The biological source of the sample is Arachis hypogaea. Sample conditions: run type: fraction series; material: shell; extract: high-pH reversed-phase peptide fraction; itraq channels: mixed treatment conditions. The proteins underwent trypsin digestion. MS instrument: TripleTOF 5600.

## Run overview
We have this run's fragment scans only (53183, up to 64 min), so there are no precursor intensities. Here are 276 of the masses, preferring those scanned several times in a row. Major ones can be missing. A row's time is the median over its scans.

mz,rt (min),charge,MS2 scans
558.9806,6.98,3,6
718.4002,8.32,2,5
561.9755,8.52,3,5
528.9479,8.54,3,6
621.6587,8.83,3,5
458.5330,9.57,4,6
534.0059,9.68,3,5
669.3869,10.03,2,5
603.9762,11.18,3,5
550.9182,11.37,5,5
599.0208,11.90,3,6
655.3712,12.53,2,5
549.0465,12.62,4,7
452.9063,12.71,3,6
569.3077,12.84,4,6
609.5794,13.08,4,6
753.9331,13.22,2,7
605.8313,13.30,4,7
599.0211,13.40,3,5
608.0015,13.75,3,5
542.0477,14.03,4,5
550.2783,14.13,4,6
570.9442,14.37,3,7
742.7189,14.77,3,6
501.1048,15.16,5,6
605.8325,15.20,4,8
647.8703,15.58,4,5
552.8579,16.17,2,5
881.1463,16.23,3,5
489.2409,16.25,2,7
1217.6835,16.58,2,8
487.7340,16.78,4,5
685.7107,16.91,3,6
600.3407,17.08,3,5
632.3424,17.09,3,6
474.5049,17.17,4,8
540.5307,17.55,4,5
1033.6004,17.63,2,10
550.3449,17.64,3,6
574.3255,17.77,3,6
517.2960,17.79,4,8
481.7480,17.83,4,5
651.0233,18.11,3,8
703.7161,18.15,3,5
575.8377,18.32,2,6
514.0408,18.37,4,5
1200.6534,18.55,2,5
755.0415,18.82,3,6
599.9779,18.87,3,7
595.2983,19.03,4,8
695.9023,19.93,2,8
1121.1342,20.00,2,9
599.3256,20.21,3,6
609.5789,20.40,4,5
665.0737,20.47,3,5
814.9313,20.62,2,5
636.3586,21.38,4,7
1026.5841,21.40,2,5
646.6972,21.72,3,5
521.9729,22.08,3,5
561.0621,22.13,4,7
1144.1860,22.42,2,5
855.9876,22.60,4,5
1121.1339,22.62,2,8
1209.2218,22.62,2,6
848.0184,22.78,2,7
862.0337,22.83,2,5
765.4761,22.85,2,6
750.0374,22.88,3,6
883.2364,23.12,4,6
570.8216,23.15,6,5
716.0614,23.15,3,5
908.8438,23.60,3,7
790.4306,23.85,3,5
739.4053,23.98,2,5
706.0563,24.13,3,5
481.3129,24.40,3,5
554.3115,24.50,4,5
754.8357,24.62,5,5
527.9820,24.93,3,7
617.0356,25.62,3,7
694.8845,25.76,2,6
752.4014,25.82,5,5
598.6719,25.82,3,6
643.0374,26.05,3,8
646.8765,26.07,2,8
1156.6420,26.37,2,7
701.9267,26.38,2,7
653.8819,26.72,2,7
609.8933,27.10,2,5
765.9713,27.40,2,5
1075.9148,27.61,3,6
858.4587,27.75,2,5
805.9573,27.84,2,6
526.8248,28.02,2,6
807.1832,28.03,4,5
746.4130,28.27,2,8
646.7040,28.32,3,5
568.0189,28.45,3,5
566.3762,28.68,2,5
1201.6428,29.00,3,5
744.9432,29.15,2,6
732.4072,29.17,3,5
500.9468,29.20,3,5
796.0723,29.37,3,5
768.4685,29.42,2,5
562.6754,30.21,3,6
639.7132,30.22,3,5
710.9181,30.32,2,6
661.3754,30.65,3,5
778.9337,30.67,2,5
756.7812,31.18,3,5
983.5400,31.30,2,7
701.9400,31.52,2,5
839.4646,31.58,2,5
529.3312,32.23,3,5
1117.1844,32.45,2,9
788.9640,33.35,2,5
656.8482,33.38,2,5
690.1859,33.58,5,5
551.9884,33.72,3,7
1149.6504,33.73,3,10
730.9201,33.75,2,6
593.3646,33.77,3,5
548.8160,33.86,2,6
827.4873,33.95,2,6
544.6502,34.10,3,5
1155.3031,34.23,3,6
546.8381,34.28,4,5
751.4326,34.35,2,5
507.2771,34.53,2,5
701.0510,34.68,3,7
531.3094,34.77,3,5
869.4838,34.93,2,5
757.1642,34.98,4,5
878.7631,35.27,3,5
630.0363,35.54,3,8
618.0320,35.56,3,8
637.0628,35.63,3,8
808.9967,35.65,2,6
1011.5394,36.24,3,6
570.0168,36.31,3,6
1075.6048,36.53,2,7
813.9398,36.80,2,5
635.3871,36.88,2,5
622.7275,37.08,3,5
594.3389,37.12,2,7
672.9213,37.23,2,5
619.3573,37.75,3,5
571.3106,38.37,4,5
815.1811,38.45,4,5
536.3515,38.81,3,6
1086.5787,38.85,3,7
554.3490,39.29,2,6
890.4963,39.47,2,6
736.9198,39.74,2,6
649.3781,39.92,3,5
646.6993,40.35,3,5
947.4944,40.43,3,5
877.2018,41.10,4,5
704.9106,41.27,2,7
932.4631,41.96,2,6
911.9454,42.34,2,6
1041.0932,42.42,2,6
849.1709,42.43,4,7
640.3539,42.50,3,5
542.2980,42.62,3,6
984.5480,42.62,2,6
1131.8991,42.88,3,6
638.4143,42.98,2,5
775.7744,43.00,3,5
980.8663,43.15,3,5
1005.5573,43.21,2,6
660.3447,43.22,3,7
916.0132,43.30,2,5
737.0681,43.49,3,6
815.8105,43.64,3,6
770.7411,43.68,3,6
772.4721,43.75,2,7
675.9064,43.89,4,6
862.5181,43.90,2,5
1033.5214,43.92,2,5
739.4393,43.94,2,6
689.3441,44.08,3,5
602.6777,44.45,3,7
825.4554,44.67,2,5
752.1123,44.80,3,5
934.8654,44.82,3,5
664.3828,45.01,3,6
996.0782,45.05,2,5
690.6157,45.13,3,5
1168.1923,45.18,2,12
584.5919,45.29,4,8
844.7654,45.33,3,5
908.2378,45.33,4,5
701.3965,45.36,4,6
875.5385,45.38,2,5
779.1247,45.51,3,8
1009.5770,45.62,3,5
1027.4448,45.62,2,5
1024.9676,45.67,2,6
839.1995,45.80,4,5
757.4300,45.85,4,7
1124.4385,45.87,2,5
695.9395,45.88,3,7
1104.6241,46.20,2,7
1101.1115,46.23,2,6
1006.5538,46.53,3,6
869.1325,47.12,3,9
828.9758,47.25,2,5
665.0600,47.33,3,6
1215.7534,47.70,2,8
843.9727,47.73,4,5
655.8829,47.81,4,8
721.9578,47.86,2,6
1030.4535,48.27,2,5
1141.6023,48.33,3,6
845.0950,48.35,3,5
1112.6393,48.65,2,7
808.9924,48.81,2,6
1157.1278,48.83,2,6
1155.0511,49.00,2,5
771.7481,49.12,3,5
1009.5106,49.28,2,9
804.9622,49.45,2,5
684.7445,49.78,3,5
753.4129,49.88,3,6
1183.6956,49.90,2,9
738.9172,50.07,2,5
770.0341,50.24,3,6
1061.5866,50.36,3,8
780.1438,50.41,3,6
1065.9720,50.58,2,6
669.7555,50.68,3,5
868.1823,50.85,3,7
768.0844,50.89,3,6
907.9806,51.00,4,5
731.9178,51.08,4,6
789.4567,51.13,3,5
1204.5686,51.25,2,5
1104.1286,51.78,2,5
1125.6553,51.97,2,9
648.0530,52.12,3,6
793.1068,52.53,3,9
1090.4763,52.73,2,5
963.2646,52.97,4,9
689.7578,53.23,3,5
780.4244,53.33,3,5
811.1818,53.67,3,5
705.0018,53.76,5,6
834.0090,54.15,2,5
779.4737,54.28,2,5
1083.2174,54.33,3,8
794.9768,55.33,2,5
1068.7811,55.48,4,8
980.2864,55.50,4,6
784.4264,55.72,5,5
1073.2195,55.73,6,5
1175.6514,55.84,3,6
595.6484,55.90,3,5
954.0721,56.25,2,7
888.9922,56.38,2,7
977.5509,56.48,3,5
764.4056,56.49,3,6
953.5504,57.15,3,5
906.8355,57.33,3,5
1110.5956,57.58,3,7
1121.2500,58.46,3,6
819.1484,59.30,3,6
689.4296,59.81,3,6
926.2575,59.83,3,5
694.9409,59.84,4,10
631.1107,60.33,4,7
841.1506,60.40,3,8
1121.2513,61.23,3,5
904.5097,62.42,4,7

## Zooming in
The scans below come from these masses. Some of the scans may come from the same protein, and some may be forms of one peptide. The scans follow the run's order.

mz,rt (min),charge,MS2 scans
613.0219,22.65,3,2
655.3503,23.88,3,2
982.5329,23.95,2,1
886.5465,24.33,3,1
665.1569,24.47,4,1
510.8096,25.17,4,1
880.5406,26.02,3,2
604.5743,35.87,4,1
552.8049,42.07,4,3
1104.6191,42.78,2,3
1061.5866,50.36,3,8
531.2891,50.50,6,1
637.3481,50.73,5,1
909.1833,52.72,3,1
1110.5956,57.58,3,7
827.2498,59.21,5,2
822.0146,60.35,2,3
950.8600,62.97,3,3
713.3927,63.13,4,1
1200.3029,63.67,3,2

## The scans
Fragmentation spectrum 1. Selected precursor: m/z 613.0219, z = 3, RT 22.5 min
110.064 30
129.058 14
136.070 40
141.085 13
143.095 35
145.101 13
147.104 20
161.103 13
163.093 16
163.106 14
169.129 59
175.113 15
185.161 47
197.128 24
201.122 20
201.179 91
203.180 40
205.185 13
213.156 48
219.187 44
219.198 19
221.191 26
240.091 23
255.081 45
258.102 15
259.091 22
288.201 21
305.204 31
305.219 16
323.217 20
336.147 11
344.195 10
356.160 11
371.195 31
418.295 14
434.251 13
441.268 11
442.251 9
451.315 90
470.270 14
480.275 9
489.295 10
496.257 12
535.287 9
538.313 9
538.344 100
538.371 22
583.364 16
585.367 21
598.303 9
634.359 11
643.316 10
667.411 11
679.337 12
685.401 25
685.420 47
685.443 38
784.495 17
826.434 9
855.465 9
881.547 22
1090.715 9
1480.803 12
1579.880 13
Potential peptides:
- VLEQLSGQTPVFSK[+304.2054], probability 99%
Source protein: 60S ribosomal protein L11 (Ahy_B10g100608, A0A444WXD7)
Labelled peaks:
mz,ion
213.16,b2+
344.20,internal-PVF
371.20,internal-LEQ
441.27,y5++
451.32,y1+
470.27,b4+
538.34,y2+
667.41,y3-H2O+
685.42,y3+
784.50,y4+
855.47,b8+
881.55,y5+

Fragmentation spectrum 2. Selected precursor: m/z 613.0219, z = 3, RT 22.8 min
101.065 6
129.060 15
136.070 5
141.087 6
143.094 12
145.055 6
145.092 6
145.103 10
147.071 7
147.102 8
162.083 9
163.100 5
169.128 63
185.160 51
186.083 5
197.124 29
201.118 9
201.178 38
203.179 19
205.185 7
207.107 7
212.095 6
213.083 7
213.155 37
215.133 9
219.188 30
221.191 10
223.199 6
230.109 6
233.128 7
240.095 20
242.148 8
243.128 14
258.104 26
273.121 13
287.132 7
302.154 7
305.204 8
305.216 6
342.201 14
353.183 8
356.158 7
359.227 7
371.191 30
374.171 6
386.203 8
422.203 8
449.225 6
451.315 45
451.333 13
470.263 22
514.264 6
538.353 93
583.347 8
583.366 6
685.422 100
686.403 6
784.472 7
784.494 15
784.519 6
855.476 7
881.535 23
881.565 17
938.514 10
The same precursor as scan 1 and at about the same time. Recurring here: scan 1's b4+, y1+, y2+, y3+, y4+ and y5+.
Potential peptides:
- VLEQLSGQTPVFSK[+304.2054], probability 99%
Source protein: 60S ribosomal protein L11 (Ahy_B10g100608, A0A444WXD7)
Labelled peaks:
mz,ion
273.12,internal-SGQ
305.22,intact tag
342.20,b3+
353.18,internal-LEQ-H2O
371.19,internal-LEQ
374.17,internal-SGQT
386.20,internal-QLSG
451.32,y1+
470.26,b4+
538.35,y2+
583.35,b5+
685.42,y3+
784.49,y4+
881.54,y5+

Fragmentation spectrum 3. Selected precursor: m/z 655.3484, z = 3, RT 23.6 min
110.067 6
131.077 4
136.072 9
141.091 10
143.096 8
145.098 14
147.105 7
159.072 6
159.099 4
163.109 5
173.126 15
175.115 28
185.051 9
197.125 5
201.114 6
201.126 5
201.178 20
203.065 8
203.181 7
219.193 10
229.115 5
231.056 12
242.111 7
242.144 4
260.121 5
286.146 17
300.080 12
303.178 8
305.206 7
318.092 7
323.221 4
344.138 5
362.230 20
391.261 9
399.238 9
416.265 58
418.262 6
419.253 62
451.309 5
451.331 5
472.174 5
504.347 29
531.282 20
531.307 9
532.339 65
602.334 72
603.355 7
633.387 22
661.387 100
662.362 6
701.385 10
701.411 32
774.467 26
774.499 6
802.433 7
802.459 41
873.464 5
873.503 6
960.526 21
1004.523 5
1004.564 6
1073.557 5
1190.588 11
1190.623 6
Potential peptides:
- [+304.2054]-GGIELN[+0.9840]DSATVADLQR, probability 95%
Source protein: 3-oxo-5-alpha-steroid 4-dehydrogenase C-terminal domain-containing protein (Ahy_B07g088364, A0A444YEB7)
Labelled peaks:
mz,ion
201.13,internal-TV
203.07,internal-DS
286.15,y2-NH3+
300.08,internal-N[+0.9840]DS-H2O
303.18,y2+
318.09,internal-N[+0.9840]DS
362.23,b1+
391.26,a2+
399.24,y3-NH3+
416.27,y3+
419.25,b2+
504.35,a3+
531.28,y4+
532.34,b3+
602.33,y5+
633.39,a4+
661.39,b4+
701.39,y6+
774.47,b5+
802.43,y7+
873.46,y8+
960.53,y9+
1004.52,b7+
1073.56,b8-H2O+
1190.59,y11+

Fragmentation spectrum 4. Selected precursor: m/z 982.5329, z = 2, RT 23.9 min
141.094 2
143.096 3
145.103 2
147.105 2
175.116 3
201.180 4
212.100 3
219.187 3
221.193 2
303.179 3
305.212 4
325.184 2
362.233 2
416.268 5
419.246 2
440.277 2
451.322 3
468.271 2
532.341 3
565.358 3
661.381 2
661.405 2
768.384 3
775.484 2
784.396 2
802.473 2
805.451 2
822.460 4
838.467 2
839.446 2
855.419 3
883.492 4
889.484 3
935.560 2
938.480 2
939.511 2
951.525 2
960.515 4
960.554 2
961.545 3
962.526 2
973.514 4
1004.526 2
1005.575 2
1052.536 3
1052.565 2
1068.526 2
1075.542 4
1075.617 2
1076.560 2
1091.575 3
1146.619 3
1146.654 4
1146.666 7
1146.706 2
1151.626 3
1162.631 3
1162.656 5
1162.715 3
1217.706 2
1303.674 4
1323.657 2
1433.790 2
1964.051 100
Same neutral mass as scan 3, in a different charge state and at about the same time. Shared peaks include that scan's b1+, b3+, b4+, b7+, y2+, y3+ and y9+.
Potential peptides:
- [+304.2054]-GGIELN[+0.9840]DSATVADLQR, probability 80%
- other, probability 20%
Source protein: 3-oxo-5-alpha-steroid 4-dehydrogenase C-terminal domain-containing protein (Ahy_B07g088364, A0A444YEB7), if the peptide is right
Labelled peaks:
mz,ion
175.12,y1+
303.18,y2+
305.21,intact tag
362.23,b1+
416.27,y3+
532.34,b3+
661.38,b4+
889.48,b6+
960.52,y9+
973.51,prec-H2O++
1004.53,b7+
1075.54,y10+
1303.67,y12+

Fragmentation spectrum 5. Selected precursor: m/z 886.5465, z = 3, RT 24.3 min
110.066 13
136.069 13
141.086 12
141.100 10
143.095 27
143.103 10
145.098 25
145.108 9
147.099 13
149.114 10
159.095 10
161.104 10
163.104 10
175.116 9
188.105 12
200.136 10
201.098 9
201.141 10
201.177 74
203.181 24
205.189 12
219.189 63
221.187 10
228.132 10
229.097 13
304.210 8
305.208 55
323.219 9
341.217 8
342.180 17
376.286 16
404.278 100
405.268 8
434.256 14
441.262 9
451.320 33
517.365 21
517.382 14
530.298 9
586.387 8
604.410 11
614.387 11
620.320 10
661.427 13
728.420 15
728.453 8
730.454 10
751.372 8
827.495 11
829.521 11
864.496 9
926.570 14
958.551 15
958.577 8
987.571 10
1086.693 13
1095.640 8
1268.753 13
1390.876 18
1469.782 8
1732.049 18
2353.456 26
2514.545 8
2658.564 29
Potential peptides:
- [+304.2054]-VISGPAEK[+304.2054]PMIVVNYK[+304.2054], probability 99%
Source protein: a variant or close relative of Heat shock cognate 70 kDa protein (Ahy_A04g017187, A0A445DA98)
Labelled peaks:
mz,ion
376.29,a1+
404.28,b1+
451.32,y1+
517.37,b2+
586.39,b3-H2O+
604.41,b3+
614.39,y2+
661.43,b4+
728.42,y3+
827.50,y4+
829.52,b6+
926.57,y5+
958.55,b7+
1095.64,b15-NH3++
1390.88,b8+
1732.05,b11+

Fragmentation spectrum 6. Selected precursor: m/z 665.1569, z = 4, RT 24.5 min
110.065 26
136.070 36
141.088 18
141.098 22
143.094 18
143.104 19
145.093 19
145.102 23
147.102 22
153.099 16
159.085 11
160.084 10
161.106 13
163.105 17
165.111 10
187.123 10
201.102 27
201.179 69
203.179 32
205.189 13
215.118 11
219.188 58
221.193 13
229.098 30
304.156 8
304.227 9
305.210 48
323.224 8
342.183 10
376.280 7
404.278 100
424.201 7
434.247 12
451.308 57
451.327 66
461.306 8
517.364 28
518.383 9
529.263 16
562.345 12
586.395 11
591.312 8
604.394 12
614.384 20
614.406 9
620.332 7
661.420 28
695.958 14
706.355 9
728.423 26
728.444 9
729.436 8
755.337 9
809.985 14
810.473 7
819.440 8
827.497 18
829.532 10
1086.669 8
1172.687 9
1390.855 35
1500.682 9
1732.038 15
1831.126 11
The same neutral mass as scan 5, in a different charge state and at about the same time. Shared peaks include that scan's b1+, b2+, b4+, b8+, b11+, y2+, y3+ and y4+.
Potential peptides:
- [+304.2054]-VISGPAEK[+304.2054]PMIVVNYK[+304.2054], probability 99%
Source protein: a variant or close relative of Heat shock cognate 70 kDa protein (Ahy_A04g017187, A0A445DA98)
Labelled peaks:
mz,ion
342.18,internal-PMI
376.28,a1+
404.28,b1+
517.36,b2+
586.40,b3-H2O+
604.39,b3+
614.38,y2+
661.42,b4+
728.42,y3+
809.99,b10++
810.47,y4-NH3+
827.50,y4+
1390.86,b8+
1732.04,b11+
1831.13,b12+

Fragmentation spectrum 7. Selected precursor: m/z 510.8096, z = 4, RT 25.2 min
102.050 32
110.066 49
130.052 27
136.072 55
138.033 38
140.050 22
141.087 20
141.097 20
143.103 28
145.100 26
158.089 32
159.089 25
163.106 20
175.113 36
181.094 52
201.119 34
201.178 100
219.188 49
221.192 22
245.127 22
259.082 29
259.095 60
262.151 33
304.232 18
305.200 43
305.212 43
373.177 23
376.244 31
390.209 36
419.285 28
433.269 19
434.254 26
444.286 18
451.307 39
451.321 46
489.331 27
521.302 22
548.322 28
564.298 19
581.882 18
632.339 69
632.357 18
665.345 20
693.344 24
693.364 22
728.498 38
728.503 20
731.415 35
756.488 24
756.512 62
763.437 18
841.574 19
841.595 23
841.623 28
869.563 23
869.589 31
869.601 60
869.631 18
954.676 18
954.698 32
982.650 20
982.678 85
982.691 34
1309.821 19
Potential peptides:
- [+304.2054]-RPVVLLPTEVELQSR, probability 99%
Source protein: ATP-grasp domain-containing protein (Ahy_B04g071272, A0A444ZKC8)
Labelled peaks:
mz,ion
245.13,y2-NH3+
262.15,y2+
305.21,intact tag
373.18,y3-NH3+
390.21,y3+
581.88,b8-H2O++
632.34,y5+
731.42,y6+
756.51,b4+
841.60,a5+
869.59,b5+
954.68,a6+
982.68,b6+
1309.82,b9+

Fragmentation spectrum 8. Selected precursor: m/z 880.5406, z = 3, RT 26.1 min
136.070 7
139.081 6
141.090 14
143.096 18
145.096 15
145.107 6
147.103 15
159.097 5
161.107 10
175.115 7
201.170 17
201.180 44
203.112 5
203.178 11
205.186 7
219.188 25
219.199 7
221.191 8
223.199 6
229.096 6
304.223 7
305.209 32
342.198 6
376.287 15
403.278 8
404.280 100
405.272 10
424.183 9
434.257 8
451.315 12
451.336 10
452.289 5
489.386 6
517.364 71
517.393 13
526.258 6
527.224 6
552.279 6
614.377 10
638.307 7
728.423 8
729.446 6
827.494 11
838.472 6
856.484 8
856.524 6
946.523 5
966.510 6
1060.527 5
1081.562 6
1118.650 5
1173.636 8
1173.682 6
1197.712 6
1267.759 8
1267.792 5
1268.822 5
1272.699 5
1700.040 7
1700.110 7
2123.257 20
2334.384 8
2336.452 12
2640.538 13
Potential peptides:
- [+304.2054]-VIPGPGDK[+304.2054]PMIVVNYK[+304.2054], probability 98%
Source protein: a variant or close relative of Heat shock cognate 70 kDa protein (Ahy_A04g017187, A0A445DA98)
Labelled peaks:
mz,ion
376.29,a1+
404.28,b1+
424.18,internal-PGPGD
451.32,y1+
517.36,b2+
614.38,y2+
728.42,y3+
827.49,y4+
856.48,internal-PGPGDK[+304.2054]
1118.65,y15++
1700.04,y9+

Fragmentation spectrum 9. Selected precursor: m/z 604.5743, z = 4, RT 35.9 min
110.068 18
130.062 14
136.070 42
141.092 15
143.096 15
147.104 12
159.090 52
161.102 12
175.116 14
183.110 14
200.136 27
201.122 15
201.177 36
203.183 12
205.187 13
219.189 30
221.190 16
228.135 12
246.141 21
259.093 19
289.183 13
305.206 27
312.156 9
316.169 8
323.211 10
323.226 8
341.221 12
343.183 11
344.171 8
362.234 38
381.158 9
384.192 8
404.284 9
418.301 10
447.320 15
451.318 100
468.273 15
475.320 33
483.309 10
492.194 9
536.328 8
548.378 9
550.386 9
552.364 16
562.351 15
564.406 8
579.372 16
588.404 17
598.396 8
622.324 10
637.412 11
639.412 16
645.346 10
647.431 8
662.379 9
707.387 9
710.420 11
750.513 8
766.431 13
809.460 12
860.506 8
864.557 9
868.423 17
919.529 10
Potential peptides:
- [+304.2054]-GILESDEELWNDASTK[+304.2054], probability 90%
Source protein: Peroxidase (Ahy_B10g101273, A0A444WZA2)
Labelled peaks:
mz,ion
159.09,W immonium
362.23,b1+
447.32,a2+
451.32,y1+
475.32,b2+
552.36,y2+
588.40,b3+

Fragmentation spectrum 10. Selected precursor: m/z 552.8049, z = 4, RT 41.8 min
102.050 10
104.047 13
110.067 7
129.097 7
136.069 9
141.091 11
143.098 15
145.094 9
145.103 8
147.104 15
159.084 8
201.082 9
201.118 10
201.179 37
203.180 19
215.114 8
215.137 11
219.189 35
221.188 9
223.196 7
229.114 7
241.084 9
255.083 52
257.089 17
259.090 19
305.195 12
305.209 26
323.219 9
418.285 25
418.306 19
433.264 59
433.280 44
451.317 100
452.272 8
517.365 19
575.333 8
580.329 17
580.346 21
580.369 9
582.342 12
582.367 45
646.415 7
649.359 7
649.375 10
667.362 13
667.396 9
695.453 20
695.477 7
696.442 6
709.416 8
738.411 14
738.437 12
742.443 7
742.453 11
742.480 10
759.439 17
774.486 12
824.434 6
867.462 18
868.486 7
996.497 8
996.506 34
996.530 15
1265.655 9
Potential peptides:
- [+304.2054]-QFSAEEISSMVLMK[+304.2054], probability 99%
Source protein: a variant or close relative of Heat shock cognate 70 kDa protein (Ahy_A04g017187, A0A445DA98)
Labelled peaks:
mz,ion
433.26,b1+
451.32,y1+
580.35,b2+
582.37,y2+
649.36,b3-H2O+
667.36,b3+
695.45,y3+
738.41,b4+
867.46,b5+
996.50,b6+
1265.66,b9-H2O+

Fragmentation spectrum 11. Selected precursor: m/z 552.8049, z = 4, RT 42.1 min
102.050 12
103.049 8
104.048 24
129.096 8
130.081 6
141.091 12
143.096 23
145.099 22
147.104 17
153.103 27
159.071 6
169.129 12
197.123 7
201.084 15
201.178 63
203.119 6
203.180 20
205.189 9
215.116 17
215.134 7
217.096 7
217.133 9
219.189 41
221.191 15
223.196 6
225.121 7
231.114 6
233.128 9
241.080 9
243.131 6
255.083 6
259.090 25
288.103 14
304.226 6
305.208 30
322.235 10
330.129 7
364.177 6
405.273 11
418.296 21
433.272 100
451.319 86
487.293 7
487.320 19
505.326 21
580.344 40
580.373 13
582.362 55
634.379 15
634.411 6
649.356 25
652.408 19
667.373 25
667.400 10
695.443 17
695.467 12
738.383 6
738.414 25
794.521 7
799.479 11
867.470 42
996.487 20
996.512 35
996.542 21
Same precursor as scan 10 and at about the same time. Shared peaks include scan 10's b1+, b2+, b3+, b4+, b6+, y1+, y2+ and y3+.
Potential peptides:
- [+304.2054]-QFSAEEISSMVLMK[+304.2054], probability 99%
Source protein: a variant or close relative of Heat shock cognate 70 kDa protein (Ahy_A04g017187, A0A445DA98)
Labelled peaks:
mz,ion
330.13,internal-AEE
405.27,a1+
433.27,b1+
451.32,y1+
580.34,b2+
582.36,y2+
649.36,b3-H2O+
667.37,b3+
695.44,y3+
738.41,b4+
794.52,y4+
996.49,b6+

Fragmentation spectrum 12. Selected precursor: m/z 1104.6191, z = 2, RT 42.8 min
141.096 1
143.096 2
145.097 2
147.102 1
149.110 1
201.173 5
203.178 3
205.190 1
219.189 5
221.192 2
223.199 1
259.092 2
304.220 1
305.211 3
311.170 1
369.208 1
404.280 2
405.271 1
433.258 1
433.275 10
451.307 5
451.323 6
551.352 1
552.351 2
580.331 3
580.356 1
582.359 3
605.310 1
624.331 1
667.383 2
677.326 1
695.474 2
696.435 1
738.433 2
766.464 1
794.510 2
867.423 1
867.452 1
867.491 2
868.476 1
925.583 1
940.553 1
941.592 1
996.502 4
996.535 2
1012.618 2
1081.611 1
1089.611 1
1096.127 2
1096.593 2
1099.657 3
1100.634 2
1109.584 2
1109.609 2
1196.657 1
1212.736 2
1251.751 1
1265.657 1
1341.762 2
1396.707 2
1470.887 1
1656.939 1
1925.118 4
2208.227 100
Same neutral mass as scan 10, in a different charge state. Shared peaks include scan 10's b1+, b2+, b5+, b6+, y1+ and y2+.
Potential peptides:
- [+304.2054]-QFSAEEISSMVLMK[+304.2054], probability 99%
Source protein: a variant or close relative of Heat shock cognate 70 kDa protein (Ahy_A04g017187, A0A445DA98)
Labelled peaks:
mz,ion
405.27,a1+
433.28,b1+
451.32,y1+
552.35,a2+
580.33,b2+
582.36,y2+
667.38,b3+
794.51,y4+
867.45,b5+
996.50,b6+
1081.61,y7-H2O+
1109.58,b7+
1265.66,b9-H2O+
1341.76,y9+
1396.71,b10-H2O+

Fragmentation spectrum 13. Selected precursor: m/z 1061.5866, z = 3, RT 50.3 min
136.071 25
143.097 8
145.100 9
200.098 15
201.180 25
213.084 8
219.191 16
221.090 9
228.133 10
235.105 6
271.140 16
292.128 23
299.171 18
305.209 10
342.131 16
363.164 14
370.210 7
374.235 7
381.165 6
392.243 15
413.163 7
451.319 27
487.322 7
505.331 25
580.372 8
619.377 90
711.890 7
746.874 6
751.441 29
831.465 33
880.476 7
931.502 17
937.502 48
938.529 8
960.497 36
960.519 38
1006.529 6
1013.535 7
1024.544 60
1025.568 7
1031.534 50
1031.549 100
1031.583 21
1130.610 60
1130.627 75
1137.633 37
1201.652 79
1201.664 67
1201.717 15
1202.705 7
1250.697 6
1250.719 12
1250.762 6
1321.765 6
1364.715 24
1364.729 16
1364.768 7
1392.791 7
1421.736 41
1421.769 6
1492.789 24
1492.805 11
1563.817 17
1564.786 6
Potential peptides:
- [+304.2054]-SINPDEAVAYGAAVQAAILSGEGNEK[+304.2054], probability 55%
- [+304.2054]-SINPDEAVAYGAAVQAAILSGEGDQK[+304.2054], probability 40%
Source protein: Heat shock cognate 70 kDa protein (Ahy_A04g017187, A0A445DA98), if the peptide is right
Labelled peaks for the leading candidate:
mz,ion
271.14,internal-QAA
342.13,internal-PDE
370.21,internal-AAVQ
392.24,b1+
451.32,y1+
487.32,b2-H2O+
505.33,b2+
580.37,y2+
619.38,b3+
751.44,y4+
831.47,b5+
880.48,y5+
937.50,y6+
960.50,b6+
1006.53,y7-H2O+
1013.54,b7-H2O+
1024.54,y7+
1031.53,b7+
1130.61,b8+
1137.63,y8+
1201.65,b9+
1250.70,y9+
1321.77,y10+
1364.72,b10+
1392.79,y11+
1421.74,b11+
1492.79,b12+
1563.82,b13+

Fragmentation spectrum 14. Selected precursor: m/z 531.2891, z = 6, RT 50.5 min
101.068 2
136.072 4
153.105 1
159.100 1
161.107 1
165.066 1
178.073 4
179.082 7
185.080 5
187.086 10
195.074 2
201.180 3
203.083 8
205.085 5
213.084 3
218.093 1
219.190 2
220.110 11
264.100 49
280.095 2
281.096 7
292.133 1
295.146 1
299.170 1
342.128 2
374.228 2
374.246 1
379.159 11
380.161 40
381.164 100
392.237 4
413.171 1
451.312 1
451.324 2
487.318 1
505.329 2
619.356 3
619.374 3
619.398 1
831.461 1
Potential peptides: unidentified

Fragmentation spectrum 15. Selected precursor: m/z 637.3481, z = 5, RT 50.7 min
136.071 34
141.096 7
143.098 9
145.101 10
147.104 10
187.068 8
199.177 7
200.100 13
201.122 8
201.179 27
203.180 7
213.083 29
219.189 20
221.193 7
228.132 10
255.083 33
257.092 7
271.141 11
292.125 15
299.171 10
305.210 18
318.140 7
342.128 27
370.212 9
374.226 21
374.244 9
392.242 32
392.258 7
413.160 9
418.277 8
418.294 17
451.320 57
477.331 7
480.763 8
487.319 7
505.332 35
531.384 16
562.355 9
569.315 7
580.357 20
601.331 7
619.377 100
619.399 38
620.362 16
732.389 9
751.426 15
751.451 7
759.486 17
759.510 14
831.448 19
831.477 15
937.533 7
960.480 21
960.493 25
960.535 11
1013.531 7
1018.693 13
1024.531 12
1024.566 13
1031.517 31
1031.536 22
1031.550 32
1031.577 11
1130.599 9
Potential peptides:
- [+304.2054]-SINPDEAVAYGAAVQAAILSGEGDQK[+304.2054], probability 45%
- [+304.2054]-SINPDEAVAYGAAVQAAILSGEGNEK[+304.2054], probability 45%
Labelled peaks for the leading candidate:
mz,ion
271.14,internal-QAA
299.17,internal-AVQ
342.13,internal-PDE
370.21,internal-AAVQ
392.24,b1+
451.32,y1+
477.33,a2+
487.32,b2-H2O+
505.33,b2+
562.36,y2-NH3+
569.32,y8++
619.38,b3+
751.43,y4+
831.45,b5+
960.49,b6+
1013.53,b7-H2O+
1024.53,y7+
1031.54,b7+
1130.60,b8+

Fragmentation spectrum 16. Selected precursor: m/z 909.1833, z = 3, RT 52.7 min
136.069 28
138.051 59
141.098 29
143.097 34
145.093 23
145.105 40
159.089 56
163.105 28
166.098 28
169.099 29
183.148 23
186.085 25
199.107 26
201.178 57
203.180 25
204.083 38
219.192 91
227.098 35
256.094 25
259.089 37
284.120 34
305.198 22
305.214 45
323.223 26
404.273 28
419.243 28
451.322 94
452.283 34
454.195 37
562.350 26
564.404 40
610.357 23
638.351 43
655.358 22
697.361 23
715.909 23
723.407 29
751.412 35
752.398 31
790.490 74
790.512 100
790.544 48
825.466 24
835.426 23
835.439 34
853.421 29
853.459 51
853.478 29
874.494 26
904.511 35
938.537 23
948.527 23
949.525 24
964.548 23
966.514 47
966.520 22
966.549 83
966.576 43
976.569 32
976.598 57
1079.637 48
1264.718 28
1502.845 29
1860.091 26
Potential peptides:
- [+304.2054]-FGENTIIANIDTGVWPELK[+304.2054], probability 99%
Source protein: Subtilisin-like protease (Ahy_A04g017849, A0A445DC80)
Labelled peaks:
mz,ion
305.21,intact tag
451.32,y1+
452.28,b1+
564.40,y2+
610.36,a3+
638.35,b3+
752.40,b4+
790.49,y4+
835.43,b5-H2O+
853.42,b5+
948.53,b6-H2O+
949.53,b6-H2O+ isotope
966.52,b6+
976.57,y5+

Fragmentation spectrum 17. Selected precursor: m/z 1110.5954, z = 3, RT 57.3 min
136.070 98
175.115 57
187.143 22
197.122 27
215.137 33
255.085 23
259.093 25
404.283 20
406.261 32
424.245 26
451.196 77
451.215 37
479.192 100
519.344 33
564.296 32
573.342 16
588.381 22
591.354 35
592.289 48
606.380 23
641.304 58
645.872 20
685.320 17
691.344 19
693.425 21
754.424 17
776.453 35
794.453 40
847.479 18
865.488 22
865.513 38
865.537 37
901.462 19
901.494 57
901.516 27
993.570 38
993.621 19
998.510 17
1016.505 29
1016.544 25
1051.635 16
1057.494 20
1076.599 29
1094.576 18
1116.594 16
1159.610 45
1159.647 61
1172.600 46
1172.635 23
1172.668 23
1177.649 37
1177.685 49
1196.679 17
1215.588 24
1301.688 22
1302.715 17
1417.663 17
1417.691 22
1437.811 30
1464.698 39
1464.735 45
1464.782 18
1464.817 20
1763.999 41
Potential peptides:
- [+304.2054]-TLSSTAQTTIEIDSLYEGVDFYTTITR, probability 90%
Source protein: a variant or close relative of Heat shock cognate 70 kDa protein (Ahy_A04g017187, A0A445DA98)
Labelled peaks:
mz,ion
406.26,b1+
519.34,b2+
573.34,y5-H2O+
591.35,y5+
606.38,b3+
754.42,y6+
776.45,b5-H2O+
794.45,b5+
847.48,b6-H2O+
865.49,b6+
901.46,y7+
993.57,b7+
998.51,y8-H2O+
1016.51,y8+
1076.60,b8-H2O+
1172.60,y10+
1177.65,b9-H2O+
1464.70,y12+

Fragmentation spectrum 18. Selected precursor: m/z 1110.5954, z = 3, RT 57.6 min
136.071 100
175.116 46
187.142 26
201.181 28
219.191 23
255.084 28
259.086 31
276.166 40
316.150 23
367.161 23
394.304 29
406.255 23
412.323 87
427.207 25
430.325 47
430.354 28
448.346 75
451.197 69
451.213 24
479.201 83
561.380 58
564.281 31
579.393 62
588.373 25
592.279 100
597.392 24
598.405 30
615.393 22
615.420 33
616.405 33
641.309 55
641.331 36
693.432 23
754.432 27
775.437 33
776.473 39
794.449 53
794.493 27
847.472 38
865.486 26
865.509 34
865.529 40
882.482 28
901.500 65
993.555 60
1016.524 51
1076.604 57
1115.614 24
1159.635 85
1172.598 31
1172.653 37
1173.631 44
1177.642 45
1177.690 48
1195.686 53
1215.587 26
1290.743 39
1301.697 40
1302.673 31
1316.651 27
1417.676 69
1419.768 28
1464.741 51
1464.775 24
Same precursor as scan 17 and at about the same time. The peaks in common include scan 17's b1+, b5+, b6+, b7+, y8+ and y10+.
Potential peptides:
- [+304.2054]-TLSSTAQTTIEIDSLYEGVDFYTTITR, probability 90%
Source protein: a variant or close relative of Heat shock cognate 70 kDa protein (Ahy_A04g017187, A0A445DA98)
Labelled peaks:
mz,ion
175.12,y1+
276.17,y2+
316.15,internal-IDS
406.26,b1+
588.37,b3-H2O+
794.45,b5+
847.47,b6-H2O+
865.49,b6+
993.56,b7+
1016.52,y8+
1076.60,b8-H2O+
1172.60,y10+
1177.64,b9-H2O+
1290.74,b10-H2O+
1419.77,b11-H2O+

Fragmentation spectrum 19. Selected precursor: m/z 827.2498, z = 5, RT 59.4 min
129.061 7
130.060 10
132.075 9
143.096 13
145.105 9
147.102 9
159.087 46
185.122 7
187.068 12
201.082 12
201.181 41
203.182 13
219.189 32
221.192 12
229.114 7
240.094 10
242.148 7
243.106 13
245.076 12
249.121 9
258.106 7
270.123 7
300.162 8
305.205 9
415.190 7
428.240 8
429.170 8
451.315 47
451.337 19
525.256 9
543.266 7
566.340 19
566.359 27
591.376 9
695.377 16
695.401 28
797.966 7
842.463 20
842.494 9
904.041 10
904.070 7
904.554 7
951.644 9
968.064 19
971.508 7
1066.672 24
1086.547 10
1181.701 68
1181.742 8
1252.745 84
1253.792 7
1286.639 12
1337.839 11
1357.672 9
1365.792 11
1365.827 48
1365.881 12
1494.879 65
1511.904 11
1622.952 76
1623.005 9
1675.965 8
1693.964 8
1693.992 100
Potential peptides:
- [+304.2054]-TK[+304.2054]IDDAIEQAIQWLDANQLAEADEFEDK[+304.2054], probability 99%
Source protein: Heat shock cognate 70 kDa protein (Ahy_A04g017187, A0A445DA98)
Labelled peaks:
mz,ion
451.32,y1+
566.34,y2+
695.38,y3+
842.46,y4+
904.04,b11++
951.64,b3+
968.06,b12++
971.51,y5+
1066.67,b4+
1086.55,y6+
1181.70,b5+
1252.75,b6+
1286.64,y8+
1337.84,a7+
1357.67,y9+
1365.83,b7+
1494.88,b8+
1622.95,b9+
1675.97,b10-H2O+
1693.96,b10+

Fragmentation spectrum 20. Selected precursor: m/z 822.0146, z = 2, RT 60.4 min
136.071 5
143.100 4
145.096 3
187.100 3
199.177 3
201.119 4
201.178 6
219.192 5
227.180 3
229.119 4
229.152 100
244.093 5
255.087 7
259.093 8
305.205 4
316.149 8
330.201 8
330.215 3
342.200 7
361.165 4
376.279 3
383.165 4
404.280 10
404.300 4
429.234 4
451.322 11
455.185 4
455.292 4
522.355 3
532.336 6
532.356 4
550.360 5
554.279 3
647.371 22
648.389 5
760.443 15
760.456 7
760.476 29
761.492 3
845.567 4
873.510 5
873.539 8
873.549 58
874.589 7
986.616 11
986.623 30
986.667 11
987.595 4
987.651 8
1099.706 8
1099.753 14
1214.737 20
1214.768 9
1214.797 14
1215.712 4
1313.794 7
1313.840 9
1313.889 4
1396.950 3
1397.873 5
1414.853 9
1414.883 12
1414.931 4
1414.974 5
Potential peptides:
- [+304.2054]-VQDLLLLDVTPL, probability 99%
Source protein: Heat shock cognate 70 kDa protein (Ahy_A04g017187, A0A445DA98)
Labelled peaks:
mz,ion
229.15,y2+
316.15,internal-DVT
330.20,y3+
342.20,internal-DLL
404.28,b1+
429.23,internal-LDVT
532.34,b2+
647.37,b3+
760.46,b4+
873.54,b5+
986.62,b6+
1099.71,b7+
1214.74,b8+
1313.79,b9+
1414.85,b10+

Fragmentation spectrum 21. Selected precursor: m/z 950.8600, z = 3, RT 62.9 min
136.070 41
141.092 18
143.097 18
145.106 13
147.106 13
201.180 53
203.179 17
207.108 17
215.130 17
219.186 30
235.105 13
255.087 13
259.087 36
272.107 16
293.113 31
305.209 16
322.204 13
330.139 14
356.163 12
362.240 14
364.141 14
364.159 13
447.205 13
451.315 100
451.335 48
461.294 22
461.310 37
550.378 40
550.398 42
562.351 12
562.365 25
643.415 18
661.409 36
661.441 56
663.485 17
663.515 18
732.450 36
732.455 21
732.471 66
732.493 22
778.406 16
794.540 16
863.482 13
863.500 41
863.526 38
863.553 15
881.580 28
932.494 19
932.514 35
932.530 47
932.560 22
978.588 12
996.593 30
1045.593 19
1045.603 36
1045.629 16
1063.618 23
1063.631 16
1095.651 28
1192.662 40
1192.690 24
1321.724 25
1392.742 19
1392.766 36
Potential peptides:
- [+304.2054]-GVTVAMSLEEAYEAVDSMLVK[+304.2054], probability 99%
Source protein: Phosphoribosylamine--glycine ligase (Ahy_A02g005670, A0A445E7J0)
Labelled peaks:
mz,ion
362.24,b1+
451.32,y1+
461.31,b2+
550.38,y2+
562.35,b3+
643.42,b4-H2O+
661.41,b4+
663.49,y3+
732.46,b5+
863.50,b6+
863.53,y5-H2O+
932.51,b7-H2O+
996.59,y6+
1045.60,b8-H2O+
1063.62,b8+
1095.65,y7+
1192.66,b9+
1321.72,b10+
1392.74,b11+

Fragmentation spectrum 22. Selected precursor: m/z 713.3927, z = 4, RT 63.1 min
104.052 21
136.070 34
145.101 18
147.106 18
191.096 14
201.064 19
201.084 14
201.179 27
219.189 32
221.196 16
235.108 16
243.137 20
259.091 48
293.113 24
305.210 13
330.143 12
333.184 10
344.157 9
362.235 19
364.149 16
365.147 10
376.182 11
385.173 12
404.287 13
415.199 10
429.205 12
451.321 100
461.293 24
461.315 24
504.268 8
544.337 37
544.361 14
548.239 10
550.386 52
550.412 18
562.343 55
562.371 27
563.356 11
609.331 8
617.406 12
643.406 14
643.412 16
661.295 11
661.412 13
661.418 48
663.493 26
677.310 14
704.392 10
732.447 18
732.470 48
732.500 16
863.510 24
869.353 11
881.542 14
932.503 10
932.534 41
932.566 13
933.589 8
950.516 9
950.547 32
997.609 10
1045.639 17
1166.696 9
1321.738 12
Same neutral mass as scan 21, in a different charge state and at about the same time. Shared peaks include scan 21's b1+, b3+, b4+, b5+, b6+, y1+ and y2+.
Potential peptides:
- [+304.2054]-GVTVAMSLEEAYEAVDSMLVK[+304.2054], probability 99%
Source protein: Phosphoribosylamine--glycine ligase (Ahy_A02g005670, A0A445E7J0)
Labelled peaks:
mz,ion
104.05,M immonium
305.21,intact tag
362.24,b1+
364.15,internal-EAY
451.32,y1+
461.29,b2+
544.34,b3-H2O+
550.39,y2+
562.34,b3+
643.41,b4-H2O+
661.42,b4+
732.45,b5+
863.51,b6+
881.54,y5+
932.50,b7-H2O+
950.52,b7+
1166.70,y8+

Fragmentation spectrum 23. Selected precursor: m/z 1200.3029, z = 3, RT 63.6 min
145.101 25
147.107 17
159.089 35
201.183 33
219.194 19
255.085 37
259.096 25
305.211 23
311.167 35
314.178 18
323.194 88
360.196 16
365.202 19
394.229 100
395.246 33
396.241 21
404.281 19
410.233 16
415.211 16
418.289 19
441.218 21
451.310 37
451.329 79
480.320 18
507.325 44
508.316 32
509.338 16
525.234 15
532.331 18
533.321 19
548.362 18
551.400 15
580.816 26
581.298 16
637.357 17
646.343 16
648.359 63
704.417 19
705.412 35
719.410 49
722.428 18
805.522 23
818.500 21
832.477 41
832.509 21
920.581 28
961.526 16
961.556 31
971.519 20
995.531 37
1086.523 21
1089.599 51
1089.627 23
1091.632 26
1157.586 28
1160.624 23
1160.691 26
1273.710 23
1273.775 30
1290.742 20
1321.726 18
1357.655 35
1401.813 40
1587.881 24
Compared with scan 19, this peptide measures about 533.33 Da lighter. Shared peaks include that scan's y1+, y5+, y6+ and y9+. Shifted by that mass: scan 19's b10+ to 1160.62 (b8+ here).
Potential peptides:
- [+304.2054]-IDDAIEQAIQWLDANQLAEADEFEDK[+304.2054], probability 90%
Source protein: Heat shock cognate 70 kDa protein (Ahy_A04g017187, A0A445DA98)
Labelled peaks:
mz,ion
418.29,b1+
451.31,y1+
533.32,b2+
648.36,b3+
832.48,b5+
961.53,b6+
971.52,y5+
1086.52,y6+
1089.60,b7+
1157.59,y7+
1160.62,b8+
1273.71,b9+
1357.66,y9+

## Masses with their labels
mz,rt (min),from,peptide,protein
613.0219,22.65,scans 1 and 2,VLEQLSGQTPVFSK[+304.2054],60S ribosomal protein L11 (A0A444WXD7)
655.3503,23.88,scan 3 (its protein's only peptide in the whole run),[+304.2054]-GGIELN[+0.9840]DSATVADLQR,3-oxo-5-alpha-steroid 4-dehydrogenase C-terminal domain-containing protein (A0A444YEB7) (rests on one peptide)
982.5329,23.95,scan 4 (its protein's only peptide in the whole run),[+304.2054]-GGIELN[+0.9840]DSATVADLQR (uncertain),"3-oxo-5-alpha-steroid 4-dehydrogenase C-terminal domain-containing protein (A0A444YEB7), if the peptide is right (rests on one peptide)"
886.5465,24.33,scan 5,[+304.2054]-VISGPAEK[+304.2054]PMIVVNYK[+304.2054],a variant or close relative of Heat shock cognate 70 kDa protein (A0A445DA98)
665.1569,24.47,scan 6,[+304.2054]-VISGPAEK[+304.2054]PMIVVNYK[+304.2054],a variant or close relative of Heat shock cognate 70 kDa protein (A0A445DA98)
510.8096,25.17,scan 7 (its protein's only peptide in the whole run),[+304.2054]-RPVVLLPTEVELQSR,ATP-grasp domain-containing protein (A0A444ZKC8) (rests on one peptide)
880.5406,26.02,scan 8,[+304.2054]-VIPGPGDK[+304.2054]PMIVVNYK[+304.2054],a variant or close relative of Heat shock cognate 70 kDa protein (A0A445DA98)
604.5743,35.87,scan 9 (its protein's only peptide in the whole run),[+304.2054]-GILESDEELWNDASTK[+304.2054],Peroxidase (A0A444WZA2) (rests on one peptide)
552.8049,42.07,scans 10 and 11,[+304.2054]-QFSAEEISSMVLMK[+304.2054],a variant or close relative of Heat shock cognate 70 kDa protein (A0A445DA98)
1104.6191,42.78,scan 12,[+304.2054]-QFSAEEISSMVLMK[+304.2054],a variant or close relative of Heat shock cognate 70 kDa protein (A0A445DA98)
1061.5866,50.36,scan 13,[+304.2054]-SINPDEAVAYGAAVQAAILSGEGNEK[+304.2054] (uncertain),"Heat shock cognate 70 kDa protein (A0A445DA98), if the peptide is right"
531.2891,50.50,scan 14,unlabelled,-
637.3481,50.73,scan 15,[+304.2054]-SINPDEAVAYGAAVQAAILSGEGDQK[+304.2054] (only a guess),-
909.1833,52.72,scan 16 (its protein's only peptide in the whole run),[+304.2054]-FGENTIIANIDTGVWPELK[+304.2054],Subtilisin-like protease (A0A445DC80) (rests on one peptide)
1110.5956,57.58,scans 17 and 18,[+304.2054]-TLSSTAQTTIEIDSLYEGVDFYTTITR,a variant or close relative of Heat shock cognate 70 kDa protein (A0A445DA98)
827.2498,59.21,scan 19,[+304.2054]-TK[+304.2054]IDDAIEQAIQWLDANQLAEADEFEDK[+304.2054],Heat shock cognate 70 kDa protein (A0A445DA98)
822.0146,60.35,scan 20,[+304.2054]-VQDLLLLDVTPL,Heat shock cognate 70 kDa protein (A0A445DA98)
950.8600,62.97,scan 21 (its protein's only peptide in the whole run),[+304.2054]-GVTVAMSLEEAYEAVDSMLVK[+304.2054],Phosphoribosylamine--glycine ligase (A0A445E7J0) (rests on one peptide)
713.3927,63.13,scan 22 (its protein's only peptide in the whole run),[+304.2054]-GVTVAMSLEEAYEAVDSMLVK[+304.2054],Phosphoribosylamine--glycine ligase (A0A445E7J0) (rests on one peptide)
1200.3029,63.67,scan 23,[+304.2054]-IDDAIEQAIQWLDANQLAEADEFEDK[+304.2054],Heat shock cognate 70 kDa protein (A0A445DA98)

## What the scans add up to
- Scans 5, 6, 8, 10, 11, 12, 17, 18, 19, 20 and 23: 7 peptides of Heat shock cognate 70 kDa protein (Ahy_A04g017187, A0A445DA98) or of its close relatives. Scan 13 may belong here too.